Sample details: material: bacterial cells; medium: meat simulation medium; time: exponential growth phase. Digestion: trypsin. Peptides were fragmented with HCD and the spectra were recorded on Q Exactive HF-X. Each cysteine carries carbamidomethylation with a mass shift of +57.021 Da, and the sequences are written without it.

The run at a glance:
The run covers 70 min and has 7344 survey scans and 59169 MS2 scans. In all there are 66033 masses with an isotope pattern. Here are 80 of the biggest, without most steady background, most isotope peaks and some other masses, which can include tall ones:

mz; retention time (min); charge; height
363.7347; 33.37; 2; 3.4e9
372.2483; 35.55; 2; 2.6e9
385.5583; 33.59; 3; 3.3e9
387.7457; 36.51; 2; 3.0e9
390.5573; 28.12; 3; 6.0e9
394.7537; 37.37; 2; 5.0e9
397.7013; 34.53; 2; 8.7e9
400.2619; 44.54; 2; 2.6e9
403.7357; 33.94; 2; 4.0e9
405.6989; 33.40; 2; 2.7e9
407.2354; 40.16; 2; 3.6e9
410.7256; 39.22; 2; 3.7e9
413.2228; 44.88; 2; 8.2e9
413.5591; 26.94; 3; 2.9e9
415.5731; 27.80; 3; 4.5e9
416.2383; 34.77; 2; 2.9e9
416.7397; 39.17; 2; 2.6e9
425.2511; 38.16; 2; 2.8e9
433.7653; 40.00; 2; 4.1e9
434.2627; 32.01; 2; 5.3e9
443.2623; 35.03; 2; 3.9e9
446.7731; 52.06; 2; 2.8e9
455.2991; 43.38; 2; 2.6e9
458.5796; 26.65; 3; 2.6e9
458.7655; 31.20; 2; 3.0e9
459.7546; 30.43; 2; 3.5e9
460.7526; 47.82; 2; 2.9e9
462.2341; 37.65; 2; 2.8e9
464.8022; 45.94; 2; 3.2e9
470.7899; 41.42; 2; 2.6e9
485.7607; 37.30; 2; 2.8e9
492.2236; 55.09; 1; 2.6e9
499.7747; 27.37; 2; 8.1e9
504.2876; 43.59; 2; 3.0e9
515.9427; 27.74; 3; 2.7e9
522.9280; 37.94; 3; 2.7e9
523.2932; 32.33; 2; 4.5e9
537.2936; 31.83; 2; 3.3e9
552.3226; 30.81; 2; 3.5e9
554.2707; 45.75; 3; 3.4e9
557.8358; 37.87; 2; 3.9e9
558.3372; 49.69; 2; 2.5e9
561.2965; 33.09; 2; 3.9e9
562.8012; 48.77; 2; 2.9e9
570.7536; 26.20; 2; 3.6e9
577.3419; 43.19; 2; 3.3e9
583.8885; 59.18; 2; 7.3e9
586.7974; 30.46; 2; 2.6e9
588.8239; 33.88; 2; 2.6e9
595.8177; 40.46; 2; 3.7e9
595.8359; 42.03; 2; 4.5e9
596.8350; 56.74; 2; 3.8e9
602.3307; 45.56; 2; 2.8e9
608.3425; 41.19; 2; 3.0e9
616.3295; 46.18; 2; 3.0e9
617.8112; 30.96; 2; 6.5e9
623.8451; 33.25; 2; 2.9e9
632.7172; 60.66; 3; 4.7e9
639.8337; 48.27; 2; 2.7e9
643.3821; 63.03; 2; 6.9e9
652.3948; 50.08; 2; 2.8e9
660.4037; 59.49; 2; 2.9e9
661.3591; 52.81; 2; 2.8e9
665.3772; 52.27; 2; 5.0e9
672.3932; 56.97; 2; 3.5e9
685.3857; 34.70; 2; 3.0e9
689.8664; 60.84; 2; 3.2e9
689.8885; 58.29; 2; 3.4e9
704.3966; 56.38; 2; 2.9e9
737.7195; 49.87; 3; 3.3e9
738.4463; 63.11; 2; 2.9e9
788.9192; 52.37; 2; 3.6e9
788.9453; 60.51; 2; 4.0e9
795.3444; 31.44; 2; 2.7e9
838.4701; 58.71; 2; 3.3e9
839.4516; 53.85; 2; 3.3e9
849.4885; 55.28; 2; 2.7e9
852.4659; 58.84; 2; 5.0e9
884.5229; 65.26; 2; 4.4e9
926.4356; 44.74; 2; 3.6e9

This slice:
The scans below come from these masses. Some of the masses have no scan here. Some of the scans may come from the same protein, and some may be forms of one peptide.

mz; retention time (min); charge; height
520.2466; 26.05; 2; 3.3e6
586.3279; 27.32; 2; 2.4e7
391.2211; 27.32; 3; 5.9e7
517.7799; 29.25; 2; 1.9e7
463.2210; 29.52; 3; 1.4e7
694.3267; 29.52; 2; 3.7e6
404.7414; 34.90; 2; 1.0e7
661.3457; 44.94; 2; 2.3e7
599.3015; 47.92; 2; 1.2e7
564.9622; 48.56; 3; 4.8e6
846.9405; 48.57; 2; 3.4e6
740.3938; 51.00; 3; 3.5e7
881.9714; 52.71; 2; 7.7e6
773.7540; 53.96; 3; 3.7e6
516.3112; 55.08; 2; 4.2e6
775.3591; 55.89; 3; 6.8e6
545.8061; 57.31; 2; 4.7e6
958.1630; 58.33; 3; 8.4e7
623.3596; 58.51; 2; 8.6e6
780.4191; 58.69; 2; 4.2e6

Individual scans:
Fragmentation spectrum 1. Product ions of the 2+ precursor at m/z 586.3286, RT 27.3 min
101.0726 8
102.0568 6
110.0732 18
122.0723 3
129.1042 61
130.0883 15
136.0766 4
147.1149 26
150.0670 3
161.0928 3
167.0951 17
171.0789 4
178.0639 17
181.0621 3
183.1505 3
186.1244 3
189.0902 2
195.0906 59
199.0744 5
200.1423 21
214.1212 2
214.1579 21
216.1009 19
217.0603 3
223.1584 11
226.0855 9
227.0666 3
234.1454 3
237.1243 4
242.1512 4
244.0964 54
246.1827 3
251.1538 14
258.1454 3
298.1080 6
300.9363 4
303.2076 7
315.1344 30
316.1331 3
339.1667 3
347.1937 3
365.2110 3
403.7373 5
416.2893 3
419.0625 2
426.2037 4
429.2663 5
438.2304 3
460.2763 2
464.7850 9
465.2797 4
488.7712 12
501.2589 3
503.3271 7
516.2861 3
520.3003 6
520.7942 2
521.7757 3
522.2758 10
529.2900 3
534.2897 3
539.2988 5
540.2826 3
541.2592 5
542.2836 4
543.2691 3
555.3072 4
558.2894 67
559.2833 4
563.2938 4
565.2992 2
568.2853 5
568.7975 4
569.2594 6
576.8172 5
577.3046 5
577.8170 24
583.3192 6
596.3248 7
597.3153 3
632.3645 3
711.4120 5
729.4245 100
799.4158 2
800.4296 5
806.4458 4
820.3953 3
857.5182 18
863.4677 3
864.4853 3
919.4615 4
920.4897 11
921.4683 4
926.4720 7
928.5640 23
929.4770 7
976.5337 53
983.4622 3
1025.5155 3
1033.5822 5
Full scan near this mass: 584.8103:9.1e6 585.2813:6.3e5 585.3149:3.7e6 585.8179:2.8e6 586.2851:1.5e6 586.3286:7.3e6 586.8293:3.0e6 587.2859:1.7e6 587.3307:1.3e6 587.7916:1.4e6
Fragment annotation:
y1	147.1149
y2	246.1827
y3	303.2076
y4	416.2893
y5	503.3271
y6	632.3645
y7	729.4245
y7++	365.2110
y8	857.5182
y8++	429.2663
y9	928.5640
y9++	464.7850
b2	244.0964
b3	315.1344
b5	540.2826
b9	926.4720
b10	1025.5155
y1-H2O	129.1042
y1-NH3	130.0883
y7-H2O	711.4120
y10-H2O++	520.3003
y10-NH3++	520.7942
b2-H2O	226.0855
b2-NH3	227.0666
b3-NH3	298.1080
b4-NH3	426.2037
b5-H2O	522.2758
a2	216.1009
parent-NH3++	577.8170
internal-AK	200.1423
internal-PESLGV	583.3192
immonium E	102.0568
Plausible peptides: {"NEAKPESLGVK": "very high"}
From: Peptide ABC transporter substrate-binding protein (CNY62_04355, A0A1D2LU74)

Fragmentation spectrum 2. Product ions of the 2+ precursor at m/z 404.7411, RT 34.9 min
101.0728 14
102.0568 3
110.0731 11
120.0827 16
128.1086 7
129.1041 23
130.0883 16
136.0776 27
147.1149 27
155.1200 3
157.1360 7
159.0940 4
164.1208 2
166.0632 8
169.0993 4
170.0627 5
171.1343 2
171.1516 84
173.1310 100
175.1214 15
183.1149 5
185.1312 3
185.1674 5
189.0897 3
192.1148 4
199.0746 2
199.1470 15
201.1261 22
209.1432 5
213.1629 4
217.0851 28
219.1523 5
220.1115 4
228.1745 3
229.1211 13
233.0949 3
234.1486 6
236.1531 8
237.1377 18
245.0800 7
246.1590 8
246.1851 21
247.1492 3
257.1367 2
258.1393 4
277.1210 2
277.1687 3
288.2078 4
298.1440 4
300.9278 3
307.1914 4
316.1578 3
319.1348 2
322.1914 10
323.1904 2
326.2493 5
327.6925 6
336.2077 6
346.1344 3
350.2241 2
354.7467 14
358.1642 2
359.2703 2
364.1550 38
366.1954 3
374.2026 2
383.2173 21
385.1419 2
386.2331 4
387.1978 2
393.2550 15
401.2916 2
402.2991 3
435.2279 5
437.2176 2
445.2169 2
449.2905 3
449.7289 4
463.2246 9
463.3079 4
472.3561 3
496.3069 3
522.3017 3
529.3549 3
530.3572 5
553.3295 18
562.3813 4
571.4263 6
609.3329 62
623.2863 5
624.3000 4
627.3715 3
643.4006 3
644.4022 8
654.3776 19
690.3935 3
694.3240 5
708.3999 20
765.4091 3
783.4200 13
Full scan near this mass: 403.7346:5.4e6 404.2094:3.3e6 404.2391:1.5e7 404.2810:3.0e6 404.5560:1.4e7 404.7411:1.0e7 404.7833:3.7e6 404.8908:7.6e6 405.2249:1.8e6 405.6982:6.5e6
Fragment annotation:
y1	147.1149
y2	246.1851
y3	393.2550
y4	522.3017
y5	609.3329
y6	708.3999
b2	199.1470
y1-H2O	129.1041
y1-NH3	130.0883
y2-H2O	228.1745
y6-H2O	690.3935
a2	171.1516
internal-SEF	364.1550
internal-VSEF	463.2246
immonium E	102.0568
immonium F	120.0827
Plausible peptides: {"VVSEFVK with an M+1 precursor": "very high"}
From: Peptide ABC transporter substrate-binding protein (CNY62_04355, A0A1D2LU74)

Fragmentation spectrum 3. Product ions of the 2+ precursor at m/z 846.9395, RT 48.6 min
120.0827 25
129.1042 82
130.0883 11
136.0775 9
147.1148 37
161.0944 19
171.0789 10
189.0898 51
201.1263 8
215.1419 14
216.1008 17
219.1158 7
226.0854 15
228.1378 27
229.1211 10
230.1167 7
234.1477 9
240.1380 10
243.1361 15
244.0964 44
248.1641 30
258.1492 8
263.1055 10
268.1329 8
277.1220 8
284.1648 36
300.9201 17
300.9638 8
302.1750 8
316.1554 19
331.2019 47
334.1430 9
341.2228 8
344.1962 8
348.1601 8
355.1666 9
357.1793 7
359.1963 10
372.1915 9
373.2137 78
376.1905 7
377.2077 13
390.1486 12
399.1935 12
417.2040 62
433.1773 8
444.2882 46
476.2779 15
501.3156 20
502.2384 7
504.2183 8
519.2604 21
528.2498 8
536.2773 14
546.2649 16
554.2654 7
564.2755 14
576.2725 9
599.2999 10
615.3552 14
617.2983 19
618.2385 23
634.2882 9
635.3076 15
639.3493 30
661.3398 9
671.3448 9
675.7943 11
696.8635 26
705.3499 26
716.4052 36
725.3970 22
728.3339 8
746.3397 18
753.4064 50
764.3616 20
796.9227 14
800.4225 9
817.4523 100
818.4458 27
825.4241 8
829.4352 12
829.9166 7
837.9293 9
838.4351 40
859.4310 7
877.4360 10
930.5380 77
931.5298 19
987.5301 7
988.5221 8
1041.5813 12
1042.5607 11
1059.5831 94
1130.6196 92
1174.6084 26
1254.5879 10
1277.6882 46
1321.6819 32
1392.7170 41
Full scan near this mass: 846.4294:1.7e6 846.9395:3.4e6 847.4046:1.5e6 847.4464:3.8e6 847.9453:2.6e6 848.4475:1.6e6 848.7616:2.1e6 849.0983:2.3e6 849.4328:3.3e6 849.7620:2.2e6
Fragment annotation:
y1	147.1148
y2	248.1641
y3	377.2077
y4	476.2779
y6	705.3499
y7	818.4458
y8	931.5298
y9	1059.5831
y10	1174.6084
y11	1321.6819
y11++	661.3398
y12++	725.3970
b2	244.0964
b3	372.1915
b4	519.2604
b5	634.2882
b8	988.5221
y1-H2O	129.1042
y1-NH3	130.0883
y3-H2O	359.1963
y7-H2O	800.4225
y9-H2O	1041.5813
y9-NH3	1042.5607
b2-H2O	226.0854
b3-NH3	355.1666
b4-NH3	502.2384
a2	216.1008
a3	344.1962
parent-H2O++	837.9293
internal-LIN	341.2228
internal-DQL	357.1793
immonium F	120.0827
Plausible peptides: {"NEKFDQLINDVETK": "very high"}
From: Peptide ABC transporter substrate-binding protein (CNY62_04355, A0A1D2LU74)

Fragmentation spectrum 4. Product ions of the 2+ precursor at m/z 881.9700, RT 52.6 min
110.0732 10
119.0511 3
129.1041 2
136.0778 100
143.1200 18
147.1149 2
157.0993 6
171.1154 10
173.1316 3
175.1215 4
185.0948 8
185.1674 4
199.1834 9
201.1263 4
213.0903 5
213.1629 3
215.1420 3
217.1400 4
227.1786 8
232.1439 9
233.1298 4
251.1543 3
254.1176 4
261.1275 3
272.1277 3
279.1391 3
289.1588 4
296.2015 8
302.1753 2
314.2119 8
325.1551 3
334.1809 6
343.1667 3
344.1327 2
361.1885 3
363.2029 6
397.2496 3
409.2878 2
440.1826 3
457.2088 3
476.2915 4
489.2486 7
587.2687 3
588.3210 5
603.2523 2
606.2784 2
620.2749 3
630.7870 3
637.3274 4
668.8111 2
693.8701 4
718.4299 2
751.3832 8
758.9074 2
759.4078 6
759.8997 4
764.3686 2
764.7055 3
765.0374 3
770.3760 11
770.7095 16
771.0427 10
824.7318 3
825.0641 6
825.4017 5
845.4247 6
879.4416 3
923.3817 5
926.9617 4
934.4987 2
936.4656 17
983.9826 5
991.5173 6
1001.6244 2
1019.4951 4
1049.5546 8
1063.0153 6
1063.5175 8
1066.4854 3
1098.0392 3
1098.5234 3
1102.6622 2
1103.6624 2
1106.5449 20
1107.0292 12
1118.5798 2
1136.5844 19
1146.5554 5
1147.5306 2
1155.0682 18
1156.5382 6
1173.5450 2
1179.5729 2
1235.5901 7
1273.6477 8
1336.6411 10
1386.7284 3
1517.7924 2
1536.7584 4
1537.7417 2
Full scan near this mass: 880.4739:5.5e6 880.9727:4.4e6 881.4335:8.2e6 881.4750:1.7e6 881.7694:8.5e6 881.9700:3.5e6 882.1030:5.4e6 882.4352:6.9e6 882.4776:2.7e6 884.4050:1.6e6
Fragment annotation:
y1	175.1215
y3	363.2029
y4	476.2915
y8	934.4987
y9	991.5173
y10	1106.5449
y11	1235.5901
y12	1336.6411
y14	1536.7584
b2	227.1786
b3	314.2119
b3-H2O	296.2015
b4-H2O	409.2878
a2	199.1834
Plausible peptides: {"ILSLTEN[+0.9840]GTDEIISTR": "very high"}
From: Global transcriptional regulator Spx (spxA, A0A1D2L8A5)

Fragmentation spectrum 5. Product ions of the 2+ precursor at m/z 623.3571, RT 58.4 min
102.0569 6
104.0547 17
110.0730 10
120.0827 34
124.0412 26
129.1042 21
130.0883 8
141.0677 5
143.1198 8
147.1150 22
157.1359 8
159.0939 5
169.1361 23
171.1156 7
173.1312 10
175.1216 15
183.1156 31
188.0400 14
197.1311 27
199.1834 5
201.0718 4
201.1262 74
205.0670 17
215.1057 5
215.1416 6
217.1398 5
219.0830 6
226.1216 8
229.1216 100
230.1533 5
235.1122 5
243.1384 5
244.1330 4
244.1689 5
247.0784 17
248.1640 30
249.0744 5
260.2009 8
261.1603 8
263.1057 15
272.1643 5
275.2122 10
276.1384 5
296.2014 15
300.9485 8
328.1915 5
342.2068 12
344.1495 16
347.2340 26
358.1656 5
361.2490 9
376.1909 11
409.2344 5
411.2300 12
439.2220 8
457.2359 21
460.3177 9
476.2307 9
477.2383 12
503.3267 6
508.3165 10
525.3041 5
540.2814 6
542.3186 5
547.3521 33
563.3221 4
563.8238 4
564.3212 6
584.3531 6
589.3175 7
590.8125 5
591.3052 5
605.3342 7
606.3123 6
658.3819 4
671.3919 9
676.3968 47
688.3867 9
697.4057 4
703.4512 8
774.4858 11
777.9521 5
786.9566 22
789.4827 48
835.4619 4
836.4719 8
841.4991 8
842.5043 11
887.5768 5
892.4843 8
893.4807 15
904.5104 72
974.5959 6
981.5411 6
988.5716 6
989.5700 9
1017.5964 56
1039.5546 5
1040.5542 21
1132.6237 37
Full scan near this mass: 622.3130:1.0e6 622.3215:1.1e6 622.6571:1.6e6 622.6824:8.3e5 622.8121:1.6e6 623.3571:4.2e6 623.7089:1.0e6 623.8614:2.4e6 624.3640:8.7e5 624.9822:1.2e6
Fragment annotation:
y1	147.1150
y2	260.2009
y3	347.2340
y4	460.3177
y5	547.3521
y6	676.3968
y7	789.4827
y8	904.5104
y9	1017.5964
y10	1132.6237
b2	229.1216
b3	342.2068
b4	457.2359
y1-H2O	129.1042
y1-NH3	130.0883
y6-H2O	658.3819
b4-H2O	439.2220
a2	201.1262
internal-LE-CO	215.1416
internal-LE	243.1384
internal-DLD	344.1495
internal-DLE	358.1656
immonium E	102.0569
Plausible peptides: {"LDLDLESLSLK": "very high"}
From: Global transcriptional regulator Spx (spxA, A0A1D2L8A5)

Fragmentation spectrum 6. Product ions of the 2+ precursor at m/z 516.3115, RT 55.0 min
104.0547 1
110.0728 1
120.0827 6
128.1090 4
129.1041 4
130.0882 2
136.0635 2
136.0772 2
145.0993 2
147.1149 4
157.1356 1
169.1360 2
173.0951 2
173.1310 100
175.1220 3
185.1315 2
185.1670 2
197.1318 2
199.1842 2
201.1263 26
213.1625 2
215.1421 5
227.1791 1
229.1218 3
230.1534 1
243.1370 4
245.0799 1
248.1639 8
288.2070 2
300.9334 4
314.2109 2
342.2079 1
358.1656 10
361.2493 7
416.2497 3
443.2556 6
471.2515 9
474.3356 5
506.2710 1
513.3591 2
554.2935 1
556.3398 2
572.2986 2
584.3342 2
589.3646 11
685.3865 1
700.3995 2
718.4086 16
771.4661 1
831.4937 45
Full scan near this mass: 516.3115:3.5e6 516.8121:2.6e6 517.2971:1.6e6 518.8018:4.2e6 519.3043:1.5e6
Fragment annotation:
y1	147.1149
y2	248.1639
y3	361.2493
y4	474.3356
y5	589.3646
y6	718.4086
y7	831.4937
y7++	416.2497
b2	201.1263
b3	314.2109
b4	443.2556
y1-H2O	129.1041
y1-NH3	130.0882
y2-H2O	230.1534
y6-H2O	700.3995
a2	173.1310
internal-IT-H2O	197.1318
internal-IL-CO	199.1842
internal-IT	215.1421
internal-IL	227.1791
internal-DI	229.1218
internal-LE	243.1370
internal-ED	245.0799
internal-DII	342.2079
internal-LED	358.1656
internal-ILED	471.2515
Plausible peptides: {"SILEDIITK": "very high"}
From: indole-3-glycerol-phosphate synthase (CNY62_01185, A0A1D2LUD4)

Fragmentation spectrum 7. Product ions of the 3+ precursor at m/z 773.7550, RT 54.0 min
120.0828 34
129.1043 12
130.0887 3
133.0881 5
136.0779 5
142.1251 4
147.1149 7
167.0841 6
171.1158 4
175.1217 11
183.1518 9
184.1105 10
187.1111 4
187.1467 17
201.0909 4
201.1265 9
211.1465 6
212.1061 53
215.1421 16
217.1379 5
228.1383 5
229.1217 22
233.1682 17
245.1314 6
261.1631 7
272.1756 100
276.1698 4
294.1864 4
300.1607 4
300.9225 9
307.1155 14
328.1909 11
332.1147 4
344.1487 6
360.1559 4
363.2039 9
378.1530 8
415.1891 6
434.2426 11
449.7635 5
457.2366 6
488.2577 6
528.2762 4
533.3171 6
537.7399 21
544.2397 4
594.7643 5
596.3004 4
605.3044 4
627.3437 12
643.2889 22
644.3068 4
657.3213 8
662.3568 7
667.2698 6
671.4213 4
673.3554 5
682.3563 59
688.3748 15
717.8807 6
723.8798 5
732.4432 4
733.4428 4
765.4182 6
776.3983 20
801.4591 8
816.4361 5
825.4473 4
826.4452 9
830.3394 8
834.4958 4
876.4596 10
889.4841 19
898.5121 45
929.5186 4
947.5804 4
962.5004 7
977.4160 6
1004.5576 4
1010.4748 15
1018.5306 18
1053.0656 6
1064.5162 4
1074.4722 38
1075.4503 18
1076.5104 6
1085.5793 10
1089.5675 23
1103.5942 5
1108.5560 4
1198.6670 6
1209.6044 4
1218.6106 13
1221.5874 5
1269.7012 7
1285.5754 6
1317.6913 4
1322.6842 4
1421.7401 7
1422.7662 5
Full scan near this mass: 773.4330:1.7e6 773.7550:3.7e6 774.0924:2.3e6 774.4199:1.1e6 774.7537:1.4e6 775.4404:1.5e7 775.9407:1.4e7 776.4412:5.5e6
Fragment annotation:
y1	175.1217
y2	272.1756
y6	688.3748
y7	801.4591
y8	898.5121
y8++	449.7635
y19++	1053.0656
y20++	1103.5942
b2	215.1421
b12	1322.6842
b13	1421.7401
b15++	816.4361
y17-NH3++	929.5186
a2	187.1467
internal-TN[+0.9840]D	332.1147
internal-PISTLD	627.3437
Plausible peptides: {"ITN[+0.9840]DTPIHLSTQVPISTLDPR": "moderate", "ITNDTPIHLSTQ[+0.9840]VPISTLDPR": "very low"}
From: Peptide ABC transporter substrate-binding protein (CNY62_04355, A0A1D2LU74), if the peptide is right

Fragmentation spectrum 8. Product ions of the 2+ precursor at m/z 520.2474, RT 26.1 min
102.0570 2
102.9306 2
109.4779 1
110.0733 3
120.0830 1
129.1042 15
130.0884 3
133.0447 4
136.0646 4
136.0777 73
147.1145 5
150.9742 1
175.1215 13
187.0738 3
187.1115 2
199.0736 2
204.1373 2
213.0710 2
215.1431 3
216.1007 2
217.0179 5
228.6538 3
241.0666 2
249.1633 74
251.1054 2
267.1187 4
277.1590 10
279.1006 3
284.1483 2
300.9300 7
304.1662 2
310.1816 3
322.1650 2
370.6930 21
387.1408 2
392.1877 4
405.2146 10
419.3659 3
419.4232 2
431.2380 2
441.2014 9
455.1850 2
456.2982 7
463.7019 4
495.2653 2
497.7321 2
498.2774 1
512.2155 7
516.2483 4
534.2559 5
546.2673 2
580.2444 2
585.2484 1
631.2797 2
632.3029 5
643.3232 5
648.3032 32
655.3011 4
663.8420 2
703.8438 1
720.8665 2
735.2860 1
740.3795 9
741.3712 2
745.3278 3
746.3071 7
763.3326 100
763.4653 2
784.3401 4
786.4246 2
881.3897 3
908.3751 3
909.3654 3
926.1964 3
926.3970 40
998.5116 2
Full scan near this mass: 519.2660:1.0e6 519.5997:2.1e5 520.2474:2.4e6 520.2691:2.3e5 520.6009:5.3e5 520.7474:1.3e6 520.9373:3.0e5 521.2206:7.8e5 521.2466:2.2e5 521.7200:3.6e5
Fragment annotation:
y1	175.1215
y2	304.1662
y3	405.2146
y4	534.2559
y5	648.3032
y6	763.3326
y7	926.3970
y7++	463.7019
b2	277.1590
b3	392.1877
y4-H2O	516.2483
y5-NH3	631.2797
y6-H2O	745.3278
y6-NH3	746.3071
y7-NH3	909.3654
y7-NH3++	455.1850
a2	249.1633
internal-YD-CO	251.1054
internal-YD	279.1006
immonium E	102.0570
immonium Y	136.0777
Plausible peptides: {"LYDNETER": "very high"}
From: Peptide ABC transporter substrate-binding protein (CNY62_04355, A0A1D2LU74)

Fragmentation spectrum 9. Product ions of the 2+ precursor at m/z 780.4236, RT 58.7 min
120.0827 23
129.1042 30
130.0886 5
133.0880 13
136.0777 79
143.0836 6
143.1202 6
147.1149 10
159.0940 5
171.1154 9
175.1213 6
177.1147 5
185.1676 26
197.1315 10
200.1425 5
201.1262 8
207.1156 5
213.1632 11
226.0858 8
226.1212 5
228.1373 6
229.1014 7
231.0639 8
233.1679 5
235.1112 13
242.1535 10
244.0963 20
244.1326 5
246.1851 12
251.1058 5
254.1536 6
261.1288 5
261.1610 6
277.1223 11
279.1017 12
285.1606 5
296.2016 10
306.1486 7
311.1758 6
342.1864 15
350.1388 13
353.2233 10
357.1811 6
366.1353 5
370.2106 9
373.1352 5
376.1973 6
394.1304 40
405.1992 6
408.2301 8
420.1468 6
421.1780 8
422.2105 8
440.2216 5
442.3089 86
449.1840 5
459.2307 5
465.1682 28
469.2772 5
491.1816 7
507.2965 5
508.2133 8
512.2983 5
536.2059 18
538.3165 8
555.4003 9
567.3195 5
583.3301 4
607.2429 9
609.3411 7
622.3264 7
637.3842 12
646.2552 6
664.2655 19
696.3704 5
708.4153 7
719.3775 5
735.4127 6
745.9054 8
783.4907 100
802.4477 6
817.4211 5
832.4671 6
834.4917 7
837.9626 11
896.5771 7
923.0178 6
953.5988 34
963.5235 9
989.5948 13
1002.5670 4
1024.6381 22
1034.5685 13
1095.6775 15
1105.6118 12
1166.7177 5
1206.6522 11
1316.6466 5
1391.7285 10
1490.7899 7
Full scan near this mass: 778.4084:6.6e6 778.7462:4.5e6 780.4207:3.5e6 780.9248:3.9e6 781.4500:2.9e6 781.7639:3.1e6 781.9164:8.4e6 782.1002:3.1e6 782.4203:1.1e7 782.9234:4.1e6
Fragment annotation:
y1	147.1149
y2	246.1851
y4	442.3089
y5	555.4003
y7	783.4907
y8	896.5771
y9	953.5988
y10	1024.6381
y11	1095.6775
y12	1166.7177
b2	231.0639
b3	394.1304
b4	465.1682
b5	536.2059
b6	607.2429
b7	664.2655
y1-H2O	129.1042
y1-NH3	130.0886
b7-H2O	646.2552
a3	366.1353
a5	508.2133
internal-AA	143.0836
internal-GI-CO	143.1202
internal-GI	171.1154
internal-PV	197.1315
internal-YA-CO	207.1156
internal-PM	229.1014
internal-YA	235.1112
internal-AGI	242.1535
internal-DY-CO	251.1058
internal-DY	279.1017
internal-PVV	296.2016
internal-YAA	306.1486
internal-DYA	350.1388
internal-DYAA	421.1780
internal-PMLPV	538.3165
internal-PMLPVV	637.3842
immonium Y	136.0777
Plausible peptides: {"DDYAAAGIPMLPVVK": "very high"}
From: Protoheme IX farnesyltransferase (ctaB, A0A1D2K4I8)

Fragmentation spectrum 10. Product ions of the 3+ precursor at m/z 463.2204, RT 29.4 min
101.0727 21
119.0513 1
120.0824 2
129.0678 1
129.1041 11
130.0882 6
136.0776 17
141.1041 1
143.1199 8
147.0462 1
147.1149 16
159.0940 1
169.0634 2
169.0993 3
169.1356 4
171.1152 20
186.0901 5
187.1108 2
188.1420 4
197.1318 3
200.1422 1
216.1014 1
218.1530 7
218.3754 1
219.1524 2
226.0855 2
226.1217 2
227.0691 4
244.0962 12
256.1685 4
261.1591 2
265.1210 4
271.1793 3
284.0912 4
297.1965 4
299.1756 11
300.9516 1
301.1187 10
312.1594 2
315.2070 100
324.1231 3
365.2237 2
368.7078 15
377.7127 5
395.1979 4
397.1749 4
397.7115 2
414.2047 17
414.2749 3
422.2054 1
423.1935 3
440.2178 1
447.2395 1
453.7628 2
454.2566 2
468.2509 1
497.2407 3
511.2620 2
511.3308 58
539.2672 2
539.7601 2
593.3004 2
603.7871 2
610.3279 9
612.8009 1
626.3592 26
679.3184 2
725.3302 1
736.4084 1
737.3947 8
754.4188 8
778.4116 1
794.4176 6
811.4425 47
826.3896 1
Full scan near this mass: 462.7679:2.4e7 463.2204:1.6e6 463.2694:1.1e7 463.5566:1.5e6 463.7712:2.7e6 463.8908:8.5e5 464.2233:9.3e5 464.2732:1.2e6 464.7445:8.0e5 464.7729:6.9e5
Fragment annotation:
y1	147.1149
y2	261.1591
y3	447.2395
y5	725.3302
y1-NH3	130.0882
y8-H2O++	539.2672
y8-NH3++	539.7601
y9-H2O++	603.7871
a2	265.1210
immonium Y	136.0776
immonium W	159.0940
Plausible peptides: {"YEQNKDYWNK": "high"}
From: Peptide ABC transporter substrate-binding protein (CNY62_04355, A0A1D2LU74)

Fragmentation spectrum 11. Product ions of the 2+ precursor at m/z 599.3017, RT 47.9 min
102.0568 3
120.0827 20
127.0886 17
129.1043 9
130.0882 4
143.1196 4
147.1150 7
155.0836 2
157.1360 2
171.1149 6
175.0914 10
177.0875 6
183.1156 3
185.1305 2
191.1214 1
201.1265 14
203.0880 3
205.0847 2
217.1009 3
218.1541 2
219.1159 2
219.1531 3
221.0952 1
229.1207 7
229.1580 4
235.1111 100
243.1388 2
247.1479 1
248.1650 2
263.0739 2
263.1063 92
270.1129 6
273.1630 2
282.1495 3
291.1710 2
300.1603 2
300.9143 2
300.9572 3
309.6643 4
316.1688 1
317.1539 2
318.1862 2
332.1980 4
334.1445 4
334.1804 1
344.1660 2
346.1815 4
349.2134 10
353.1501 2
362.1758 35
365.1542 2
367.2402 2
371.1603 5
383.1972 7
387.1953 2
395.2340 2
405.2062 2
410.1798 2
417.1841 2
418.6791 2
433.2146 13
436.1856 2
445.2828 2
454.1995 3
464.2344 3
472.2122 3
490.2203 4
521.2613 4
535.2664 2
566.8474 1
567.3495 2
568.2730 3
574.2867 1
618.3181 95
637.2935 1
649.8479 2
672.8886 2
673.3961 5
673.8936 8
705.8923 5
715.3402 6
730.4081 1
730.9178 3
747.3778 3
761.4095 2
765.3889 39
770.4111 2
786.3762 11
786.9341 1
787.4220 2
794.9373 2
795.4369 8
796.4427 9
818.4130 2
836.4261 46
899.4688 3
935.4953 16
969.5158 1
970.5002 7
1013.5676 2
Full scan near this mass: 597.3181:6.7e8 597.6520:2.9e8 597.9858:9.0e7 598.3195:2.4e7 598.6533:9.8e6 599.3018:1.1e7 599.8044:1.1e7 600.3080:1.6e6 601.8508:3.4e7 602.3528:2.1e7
Fragment annotation:
y1	147.1150
y2	248.1650
y3	349.2134
y5	521.2613
y6	618.3181
y6++	309.6643
y7	765.3889
y7++	383.1972
y8	836.4261
y9	935.4953
b2	263.1063
b3	362.1758
b4	433.2146
y1-H2O	129.1043
y1-NH3	130.0882
y7-H2O	747.3778
y8-H2O	818.4130
b3-H2O	344.1660
a2	235.1111
a3	334.1804
internal-PG-CO	127.0886
internal-VA-CO	143.1196
internal-PG	155.0836
internal-VA	171.1149
internal-AF-CO	191.1214
internal-AF	219.1159
internal-FV-CO	219.1531
internal-FV	247.1479
internal-PGD	270.1129
internal-AFP	316.1688
internal-FVA	318.1862
internal-PGDT	371.1603
internal-FPGD	417.1841
internal-PGDTT	472.2122
immonium F	120.0827
Plausible peptides: {"DFVAFPGDTTK": "very high"}
From: Peptide ABC transporter substrate-binding protein (CNY62_04355, A0A1D2LU74)
Further peaks fit a co-eluting peptide: EVALAFYEEK/2 at m/z 599.81, with b2 229.1207, b3 300.1603, y3 405.2062, y4 568.2730, y5 715.3402, y6 786.3762, y7 899.4688, y8 970.5002

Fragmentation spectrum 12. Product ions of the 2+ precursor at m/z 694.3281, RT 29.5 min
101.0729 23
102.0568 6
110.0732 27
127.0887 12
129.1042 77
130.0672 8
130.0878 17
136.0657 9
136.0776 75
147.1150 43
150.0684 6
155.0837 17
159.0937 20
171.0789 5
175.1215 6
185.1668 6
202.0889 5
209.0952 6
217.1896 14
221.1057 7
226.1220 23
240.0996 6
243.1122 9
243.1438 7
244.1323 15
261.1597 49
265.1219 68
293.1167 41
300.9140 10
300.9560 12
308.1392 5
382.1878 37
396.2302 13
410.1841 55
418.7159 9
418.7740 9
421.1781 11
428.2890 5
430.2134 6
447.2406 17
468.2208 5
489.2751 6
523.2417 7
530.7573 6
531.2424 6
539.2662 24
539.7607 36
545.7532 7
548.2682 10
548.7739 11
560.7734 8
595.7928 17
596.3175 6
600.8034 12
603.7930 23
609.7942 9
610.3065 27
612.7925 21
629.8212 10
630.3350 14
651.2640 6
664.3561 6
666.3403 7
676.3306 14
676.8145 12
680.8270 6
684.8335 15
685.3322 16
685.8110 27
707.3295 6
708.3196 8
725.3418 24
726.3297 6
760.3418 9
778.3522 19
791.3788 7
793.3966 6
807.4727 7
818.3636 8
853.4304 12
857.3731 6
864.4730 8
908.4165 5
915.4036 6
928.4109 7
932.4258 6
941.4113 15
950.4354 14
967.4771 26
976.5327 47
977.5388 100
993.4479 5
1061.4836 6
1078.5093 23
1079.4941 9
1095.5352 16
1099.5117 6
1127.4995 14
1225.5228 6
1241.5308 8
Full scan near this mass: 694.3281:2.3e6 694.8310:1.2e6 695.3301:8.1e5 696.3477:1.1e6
The same neutral mass as scan 10, at another charge and at about the same time. Shared peaks include scan 10's y1, y2, y3 and y5.
Fragment annotation:
y1	147.1150
y2	261.1597
y3	447.2406
y4	610.3065
y5	725.3418
y6	853.4304
y7	967.4771
y8	1095.5352
y8++	548.2682
y9++	612.7925
b2	293.1167
b3	421.1781
b6	778.3522
b7	941.4113
b8	1127.4995
b9	1241.5308
y1-H2O	129.1042
y1-NH3	130.0878
y2-NH3	244.1323
y3-NH3	430.2134
y5-H2O	707.3295
y8-NH3	1078.5093
y8-H2O++	539.2662
y8-NH3++	539.7607
y9-H2O++	603.7930
b6-H2O	760.3418
a2	265.1219
parent-NH3++	685.8110
immonium Q	101.0729
immonium E	102.0568
immonium Y	136.0776
immonium W	159.0937
y8++ 13C	548.7739
Plausible peptides: {"YEQNKDYWNK": "very high"}
From: Peptide ABC transporter substrate-binding protein (CNY62_04355, A0A1D2LU74)

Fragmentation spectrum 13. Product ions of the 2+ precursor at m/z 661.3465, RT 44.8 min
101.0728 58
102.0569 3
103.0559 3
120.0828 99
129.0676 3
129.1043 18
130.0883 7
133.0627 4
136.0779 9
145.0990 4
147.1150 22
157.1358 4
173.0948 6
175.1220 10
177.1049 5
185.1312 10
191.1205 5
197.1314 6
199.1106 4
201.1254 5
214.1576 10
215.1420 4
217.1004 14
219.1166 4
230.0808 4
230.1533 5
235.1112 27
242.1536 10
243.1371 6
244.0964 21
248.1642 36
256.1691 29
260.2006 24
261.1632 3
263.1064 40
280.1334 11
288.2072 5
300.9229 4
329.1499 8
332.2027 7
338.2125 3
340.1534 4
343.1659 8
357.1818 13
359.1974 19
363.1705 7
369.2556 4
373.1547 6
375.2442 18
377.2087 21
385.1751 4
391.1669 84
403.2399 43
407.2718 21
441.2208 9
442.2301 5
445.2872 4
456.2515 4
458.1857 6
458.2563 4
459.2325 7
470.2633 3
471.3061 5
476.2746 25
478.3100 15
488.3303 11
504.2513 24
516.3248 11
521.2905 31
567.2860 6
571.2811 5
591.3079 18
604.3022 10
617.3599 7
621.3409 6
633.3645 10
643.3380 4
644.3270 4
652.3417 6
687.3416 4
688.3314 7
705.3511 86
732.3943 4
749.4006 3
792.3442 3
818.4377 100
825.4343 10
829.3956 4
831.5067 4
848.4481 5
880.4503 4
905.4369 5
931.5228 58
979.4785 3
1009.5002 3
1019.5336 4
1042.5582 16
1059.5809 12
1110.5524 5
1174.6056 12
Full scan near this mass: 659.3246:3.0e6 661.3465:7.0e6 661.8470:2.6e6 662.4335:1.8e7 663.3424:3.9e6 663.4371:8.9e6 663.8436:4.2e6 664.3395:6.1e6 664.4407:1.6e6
Compared with scan 3, the neutral mass is about 371.19 Da lighter. Shared peaks include that scan's y2, y3, y4, y6, y7, y8, y9 and y10. Shifted by that mass: scan 3's b5 to 263.1064 (b2 here).
Fragment annotation:
y1	147.1150
y2	248.1642
y3	377.2087
y4	476.2746
y5	591.3079
y6	705.3511
y7	818.4377
y8	931.5228
y9	1059.5809
y10	1174.6056
b2	263.1064
b3	391.1669
b4	504.2513
y1-H2O	129.1043
y1-NH3	130.0883
y2-H2O	230.1533
y3-H2O	359.1974
y6-H2O	687.3416
y6-NH3	688.3314
y9-NH3	1042.5582
y9-H2O++	521.2905
b3-H2O	373.1547
a2	235.1112
a3	363.1705
parent-H2O++	652.3417
internal-QL-CO	214.1576
internal-ND	230.0808
internal-QL	242.1536
internal-DQ	244.0964
internal-NDV	329.1499
internal-IND	343.1659
internal-DQL	357.1818
internal-LIND	456.2515
immonium Q	101.0728
immonium E	102.0569
immonium F	120.0828
Plausible peptides: {"FDQLINDVETK": "very high"}
From: Peptide ABC transporter substrate-binding protein (CNY62_04355, A0A1D2LU74)

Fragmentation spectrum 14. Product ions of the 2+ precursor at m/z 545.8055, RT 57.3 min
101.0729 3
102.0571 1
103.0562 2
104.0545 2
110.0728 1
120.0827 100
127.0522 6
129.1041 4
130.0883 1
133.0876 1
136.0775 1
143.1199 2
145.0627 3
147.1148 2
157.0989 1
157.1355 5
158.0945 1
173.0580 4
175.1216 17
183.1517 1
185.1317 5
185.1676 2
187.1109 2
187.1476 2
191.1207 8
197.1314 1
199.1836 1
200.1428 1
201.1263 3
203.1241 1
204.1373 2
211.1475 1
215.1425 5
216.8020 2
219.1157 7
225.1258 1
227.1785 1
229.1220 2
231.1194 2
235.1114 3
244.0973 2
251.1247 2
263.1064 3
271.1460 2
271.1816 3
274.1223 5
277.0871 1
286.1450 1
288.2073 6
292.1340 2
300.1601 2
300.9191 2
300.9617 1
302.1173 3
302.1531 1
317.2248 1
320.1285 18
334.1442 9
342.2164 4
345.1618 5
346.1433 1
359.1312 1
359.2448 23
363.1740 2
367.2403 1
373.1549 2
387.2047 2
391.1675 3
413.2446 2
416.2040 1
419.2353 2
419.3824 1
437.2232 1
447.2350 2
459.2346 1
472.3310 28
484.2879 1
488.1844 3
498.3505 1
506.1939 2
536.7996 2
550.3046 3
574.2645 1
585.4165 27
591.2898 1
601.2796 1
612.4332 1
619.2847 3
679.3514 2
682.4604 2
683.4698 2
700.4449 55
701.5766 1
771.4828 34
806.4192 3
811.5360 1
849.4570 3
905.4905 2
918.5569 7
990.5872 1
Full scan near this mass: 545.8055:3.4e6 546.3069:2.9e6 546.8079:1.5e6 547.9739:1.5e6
Fragment annotation:
y1	175.1216
y2	288.2073
y3	359.2448
y4	472.3310
y5	585.4165
y6	700.4449
y7	771.4828
y8	918.5569
b2	173.0580
b3	320.1285
b4	391.1675
b5	506.1939
b6	619.2847
y1-NH3	158.0945
y2-NH3	271.1816
y3-NH3	342.2164
b3-H2O	302.1173
b4-H2O	373.1549
b5-H2O	488.1844
a2	145.0627
a3	292.1340
a4	363.1740
a6	591.2898
parent-H2O++	536.7996
internal-IA-CO	157.1355
internal-IA	185.1317
internal-FA-CO	191.1207
internal-LI-CO	199.1836
internal-DL-CO	201.1263
internal-FA	219.1157
internal-LI	227.1785
internal-DL	229.1220
internal-DF-CO	235.1114
internal-DF	263.1064
internal-ADL	300.1601
internal-DFA	334.1442
internal-ADLI	413.2446
immonium F	120.0827
Plausible peptides: {"GDFADLIAIR": "very high"}
From: indole-3-glycerol-phosphate synthase (CNY62_01185, A0A1D2LUD4)

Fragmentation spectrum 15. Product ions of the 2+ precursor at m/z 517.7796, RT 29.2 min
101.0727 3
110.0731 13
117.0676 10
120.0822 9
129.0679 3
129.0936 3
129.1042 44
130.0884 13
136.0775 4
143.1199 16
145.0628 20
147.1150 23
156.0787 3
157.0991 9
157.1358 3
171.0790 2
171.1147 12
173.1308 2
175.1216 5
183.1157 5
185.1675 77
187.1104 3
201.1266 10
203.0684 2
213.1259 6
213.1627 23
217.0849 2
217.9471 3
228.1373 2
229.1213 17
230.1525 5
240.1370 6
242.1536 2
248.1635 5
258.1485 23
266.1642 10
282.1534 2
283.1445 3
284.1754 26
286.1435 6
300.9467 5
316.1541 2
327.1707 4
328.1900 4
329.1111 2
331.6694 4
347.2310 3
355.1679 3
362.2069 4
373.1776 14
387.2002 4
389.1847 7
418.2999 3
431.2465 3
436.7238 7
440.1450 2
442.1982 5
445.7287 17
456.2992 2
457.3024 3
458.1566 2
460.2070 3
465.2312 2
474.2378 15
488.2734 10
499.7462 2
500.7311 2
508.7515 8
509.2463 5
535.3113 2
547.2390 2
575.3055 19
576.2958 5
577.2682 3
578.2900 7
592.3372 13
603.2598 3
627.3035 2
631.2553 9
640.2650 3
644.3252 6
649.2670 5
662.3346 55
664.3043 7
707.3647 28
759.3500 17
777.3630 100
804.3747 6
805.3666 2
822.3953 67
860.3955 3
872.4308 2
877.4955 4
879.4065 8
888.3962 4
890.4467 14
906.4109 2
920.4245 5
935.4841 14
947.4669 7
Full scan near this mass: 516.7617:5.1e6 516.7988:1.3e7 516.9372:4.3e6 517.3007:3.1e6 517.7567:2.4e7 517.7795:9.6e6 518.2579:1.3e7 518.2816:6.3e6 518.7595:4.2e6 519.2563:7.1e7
Fragment annotation:
y1	147.1150
y2	248.1635
y3	347.2310
y5	535.3113
y6	592.3372
y7	707.3647
y8	822.3953
y9	935.4841
b2	213.1627
b3	328.1900
y1-H2O	129.1042
y1-NH3	130.0884
y2-H2O	230.1525
y6-NH3	575.3055
y8-H2O	804.3747
y8-NH3	805.3666
a2	185.1675
Plausible peptides: {"VLDN[+0.9840]GSTVTK": "very high"}
From: Peptide ABC transporter substrate-binding protein (CNY62_04355, A0A1D2LU74)

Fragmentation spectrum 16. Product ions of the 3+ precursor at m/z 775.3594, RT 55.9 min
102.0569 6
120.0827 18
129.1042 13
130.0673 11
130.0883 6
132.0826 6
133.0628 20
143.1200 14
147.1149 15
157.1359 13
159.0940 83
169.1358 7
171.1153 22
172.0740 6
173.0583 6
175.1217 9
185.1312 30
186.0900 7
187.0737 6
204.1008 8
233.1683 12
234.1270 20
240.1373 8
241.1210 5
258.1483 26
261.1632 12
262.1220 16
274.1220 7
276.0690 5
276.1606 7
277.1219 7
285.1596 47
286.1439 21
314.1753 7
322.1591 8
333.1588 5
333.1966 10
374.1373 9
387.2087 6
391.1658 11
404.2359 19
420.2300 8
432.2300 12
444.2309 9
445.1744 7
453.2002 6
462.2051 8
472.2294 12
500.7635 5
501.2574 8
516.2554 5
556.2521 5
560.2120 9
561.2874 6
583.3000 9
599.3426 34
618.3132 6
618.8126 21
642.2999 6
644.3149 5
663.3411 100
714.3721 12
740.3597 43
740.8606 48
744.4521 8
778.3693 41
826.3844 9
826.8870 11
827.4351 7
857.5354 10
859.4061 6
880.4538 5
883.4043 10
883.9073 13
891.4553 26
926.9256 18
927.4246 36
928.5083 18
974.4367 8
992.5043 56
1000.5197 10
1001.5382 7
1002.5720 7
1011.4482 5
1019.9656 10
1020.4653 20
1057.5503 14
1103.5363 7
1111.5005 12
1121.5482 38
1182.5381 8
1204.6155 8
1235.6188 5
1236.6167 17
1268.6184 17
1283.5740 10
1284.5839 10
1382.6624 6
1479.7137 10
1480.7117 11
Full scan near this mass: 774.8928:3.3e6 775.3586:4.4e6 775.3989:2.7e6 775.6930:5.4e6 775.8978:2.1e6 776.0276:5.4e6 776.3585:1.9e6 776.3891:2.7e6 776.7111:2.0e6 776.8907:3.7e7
Fragment annotation:
y1	147.1149
y2	333.1966
y3	420.2300
y4	583.3000
y6	859.4061
y7	974.4367
y8	1111.5005
y8++	556.2521
y9	1182.5381
y10++	642.2999
y11	1382.6624
y12	1479.7137
y12++	740.3597
y14++	826.3844
y15++	883.4043
y16++	926.9256
y17++	1019.9656
b2	173.0583
b3	286.1439
b4	472.2294
y1-H2O	129.1042
y1-NH3	130.0883
y17-NH3++	1011.4482
a3	258.1483
a4	444.2309
internal-SNGD	374.1373
internal-IWS	387.2087
immonium E	102.0569
immonium F	120.0827
immonium W	159.0940
y12++ 13C	740.8606
y14++ 13C	826.8870
y15++ 13C	883.9073
y16++ 13C	927.4246
y17++ 13C	1020.4653
y12 13C	1480.7117
Plausible peptides: {"N[+0.9840]GIWSNGDPVTAHDFEYSWK": "moderate", "NGIWSN[+0.9840]GDPVTAHDFEYSWK": "very low"}
From: Peptide ABC transporter substrate-binding protein (CNY62_04355, A0A1D2LU74)

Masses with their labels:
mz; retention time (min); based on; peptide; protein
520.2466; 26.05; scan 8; LYDNETER; Peptide ABC transporter substrate-binding protein (A0A1D2LU74)
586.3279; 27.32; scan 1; NEAKPESLGVK; Peptide ABC transporter substrate-binding protein (A0A1D2LU74)
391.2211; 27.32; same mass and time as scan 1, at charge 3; NEAKPESLGVK; Peptide ABC transporter substrate-binding protein (A0A1D2LU74)
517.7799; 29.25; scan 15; VLDN[+0.9840]GSTVTK; Peptide ABC transporter substrate-binding protein (A0A1D2LU74)
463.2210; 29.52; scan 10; YEQNKDYWNK; Peptide ABC transporter substrate-binding protein (A0A1D2LU74)
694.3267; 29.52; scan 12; YEQNKDYWNK; Peptide ABC transporter substrate-binding protein (A0A1D2LU74)
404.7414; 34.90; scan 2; VVSEFVK with an M+1 precursor; Peptide ABC transporter substrate-binding protein (A0A1D2LU74)
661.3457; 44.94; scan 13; FDQLINDVETK; Peptide ABC transporter substrate-binding protein (A0A1D2LU74)
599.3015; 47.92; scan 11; DFVAFPGDTTK; Peptide ABC transporter substrate-binding protein (A0A1D2LU74)
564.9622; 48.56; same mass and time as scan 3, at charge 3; NEKFDQLINDVETK; Peptide ABC transporter substrate-binding protein (A0A1D2LU74)
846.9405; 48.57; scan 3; NEKFDQLINDVETK; Peptide ABC transporter substrate-binding protein (A0A1D2LU74)
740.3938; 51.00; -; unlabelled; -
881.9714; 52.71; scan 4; ILSLTEN[+0.9840]GTDEIISTR; spxA
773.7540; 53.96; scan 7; ITN[+0.9840]DTPIHLSTQVPISTLDPR (uncertain); Peptide ABC transporter substrate-binding protein (A0A1D2LU74), if the peptide is right
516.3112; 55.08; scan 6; SILEDIITK; indole-3-glycerol-phosphate synthase (A0A1D2LUD4)
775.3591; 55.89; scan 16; N[+0.9840]GIWSNGDPVTAHDFEYSWK (site uncertain); Peptide ABC transporter substrate-binding protein (A0A1D2LU74)
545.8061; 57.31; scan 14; GDFADLIAIR; indole-3-glycerol-phosphate synthase (A0A1D2LUD4)
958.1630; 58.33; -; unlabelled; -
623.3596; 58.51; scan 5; LDLDLESLSLK; spxA
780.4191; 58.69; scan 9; DDYAAAGIPMLPVVK; ctaB

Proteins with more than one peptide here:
- Scans 1, 2, 3, 8, 10, 11, 12, 13, 15 and 16: 9 peptides of Peptide ABC transporter substrate-binding protein (CNY62_04355, A0A1D2LU74). These scans cover residues 111-130, 158-168, 237-246, 292-302, 339-348, 410-416 and 481-502 of its 556 residues. Scan 7 may belong here too.
- Scans 4 and 5: 2 peptides of Global transcriptional regulator Spx (spxA, A0A1D2L8A5). These scans cover residues 45-60 and 67-77 of its 135 residues.
- Scans 6 and 14: 2 peptides of indole-3-glycerol-phosphate synthase (CNY62_01185, A0A1D2LUD4). These scans cover residues 2-10 and 90-99 of its 246 residues.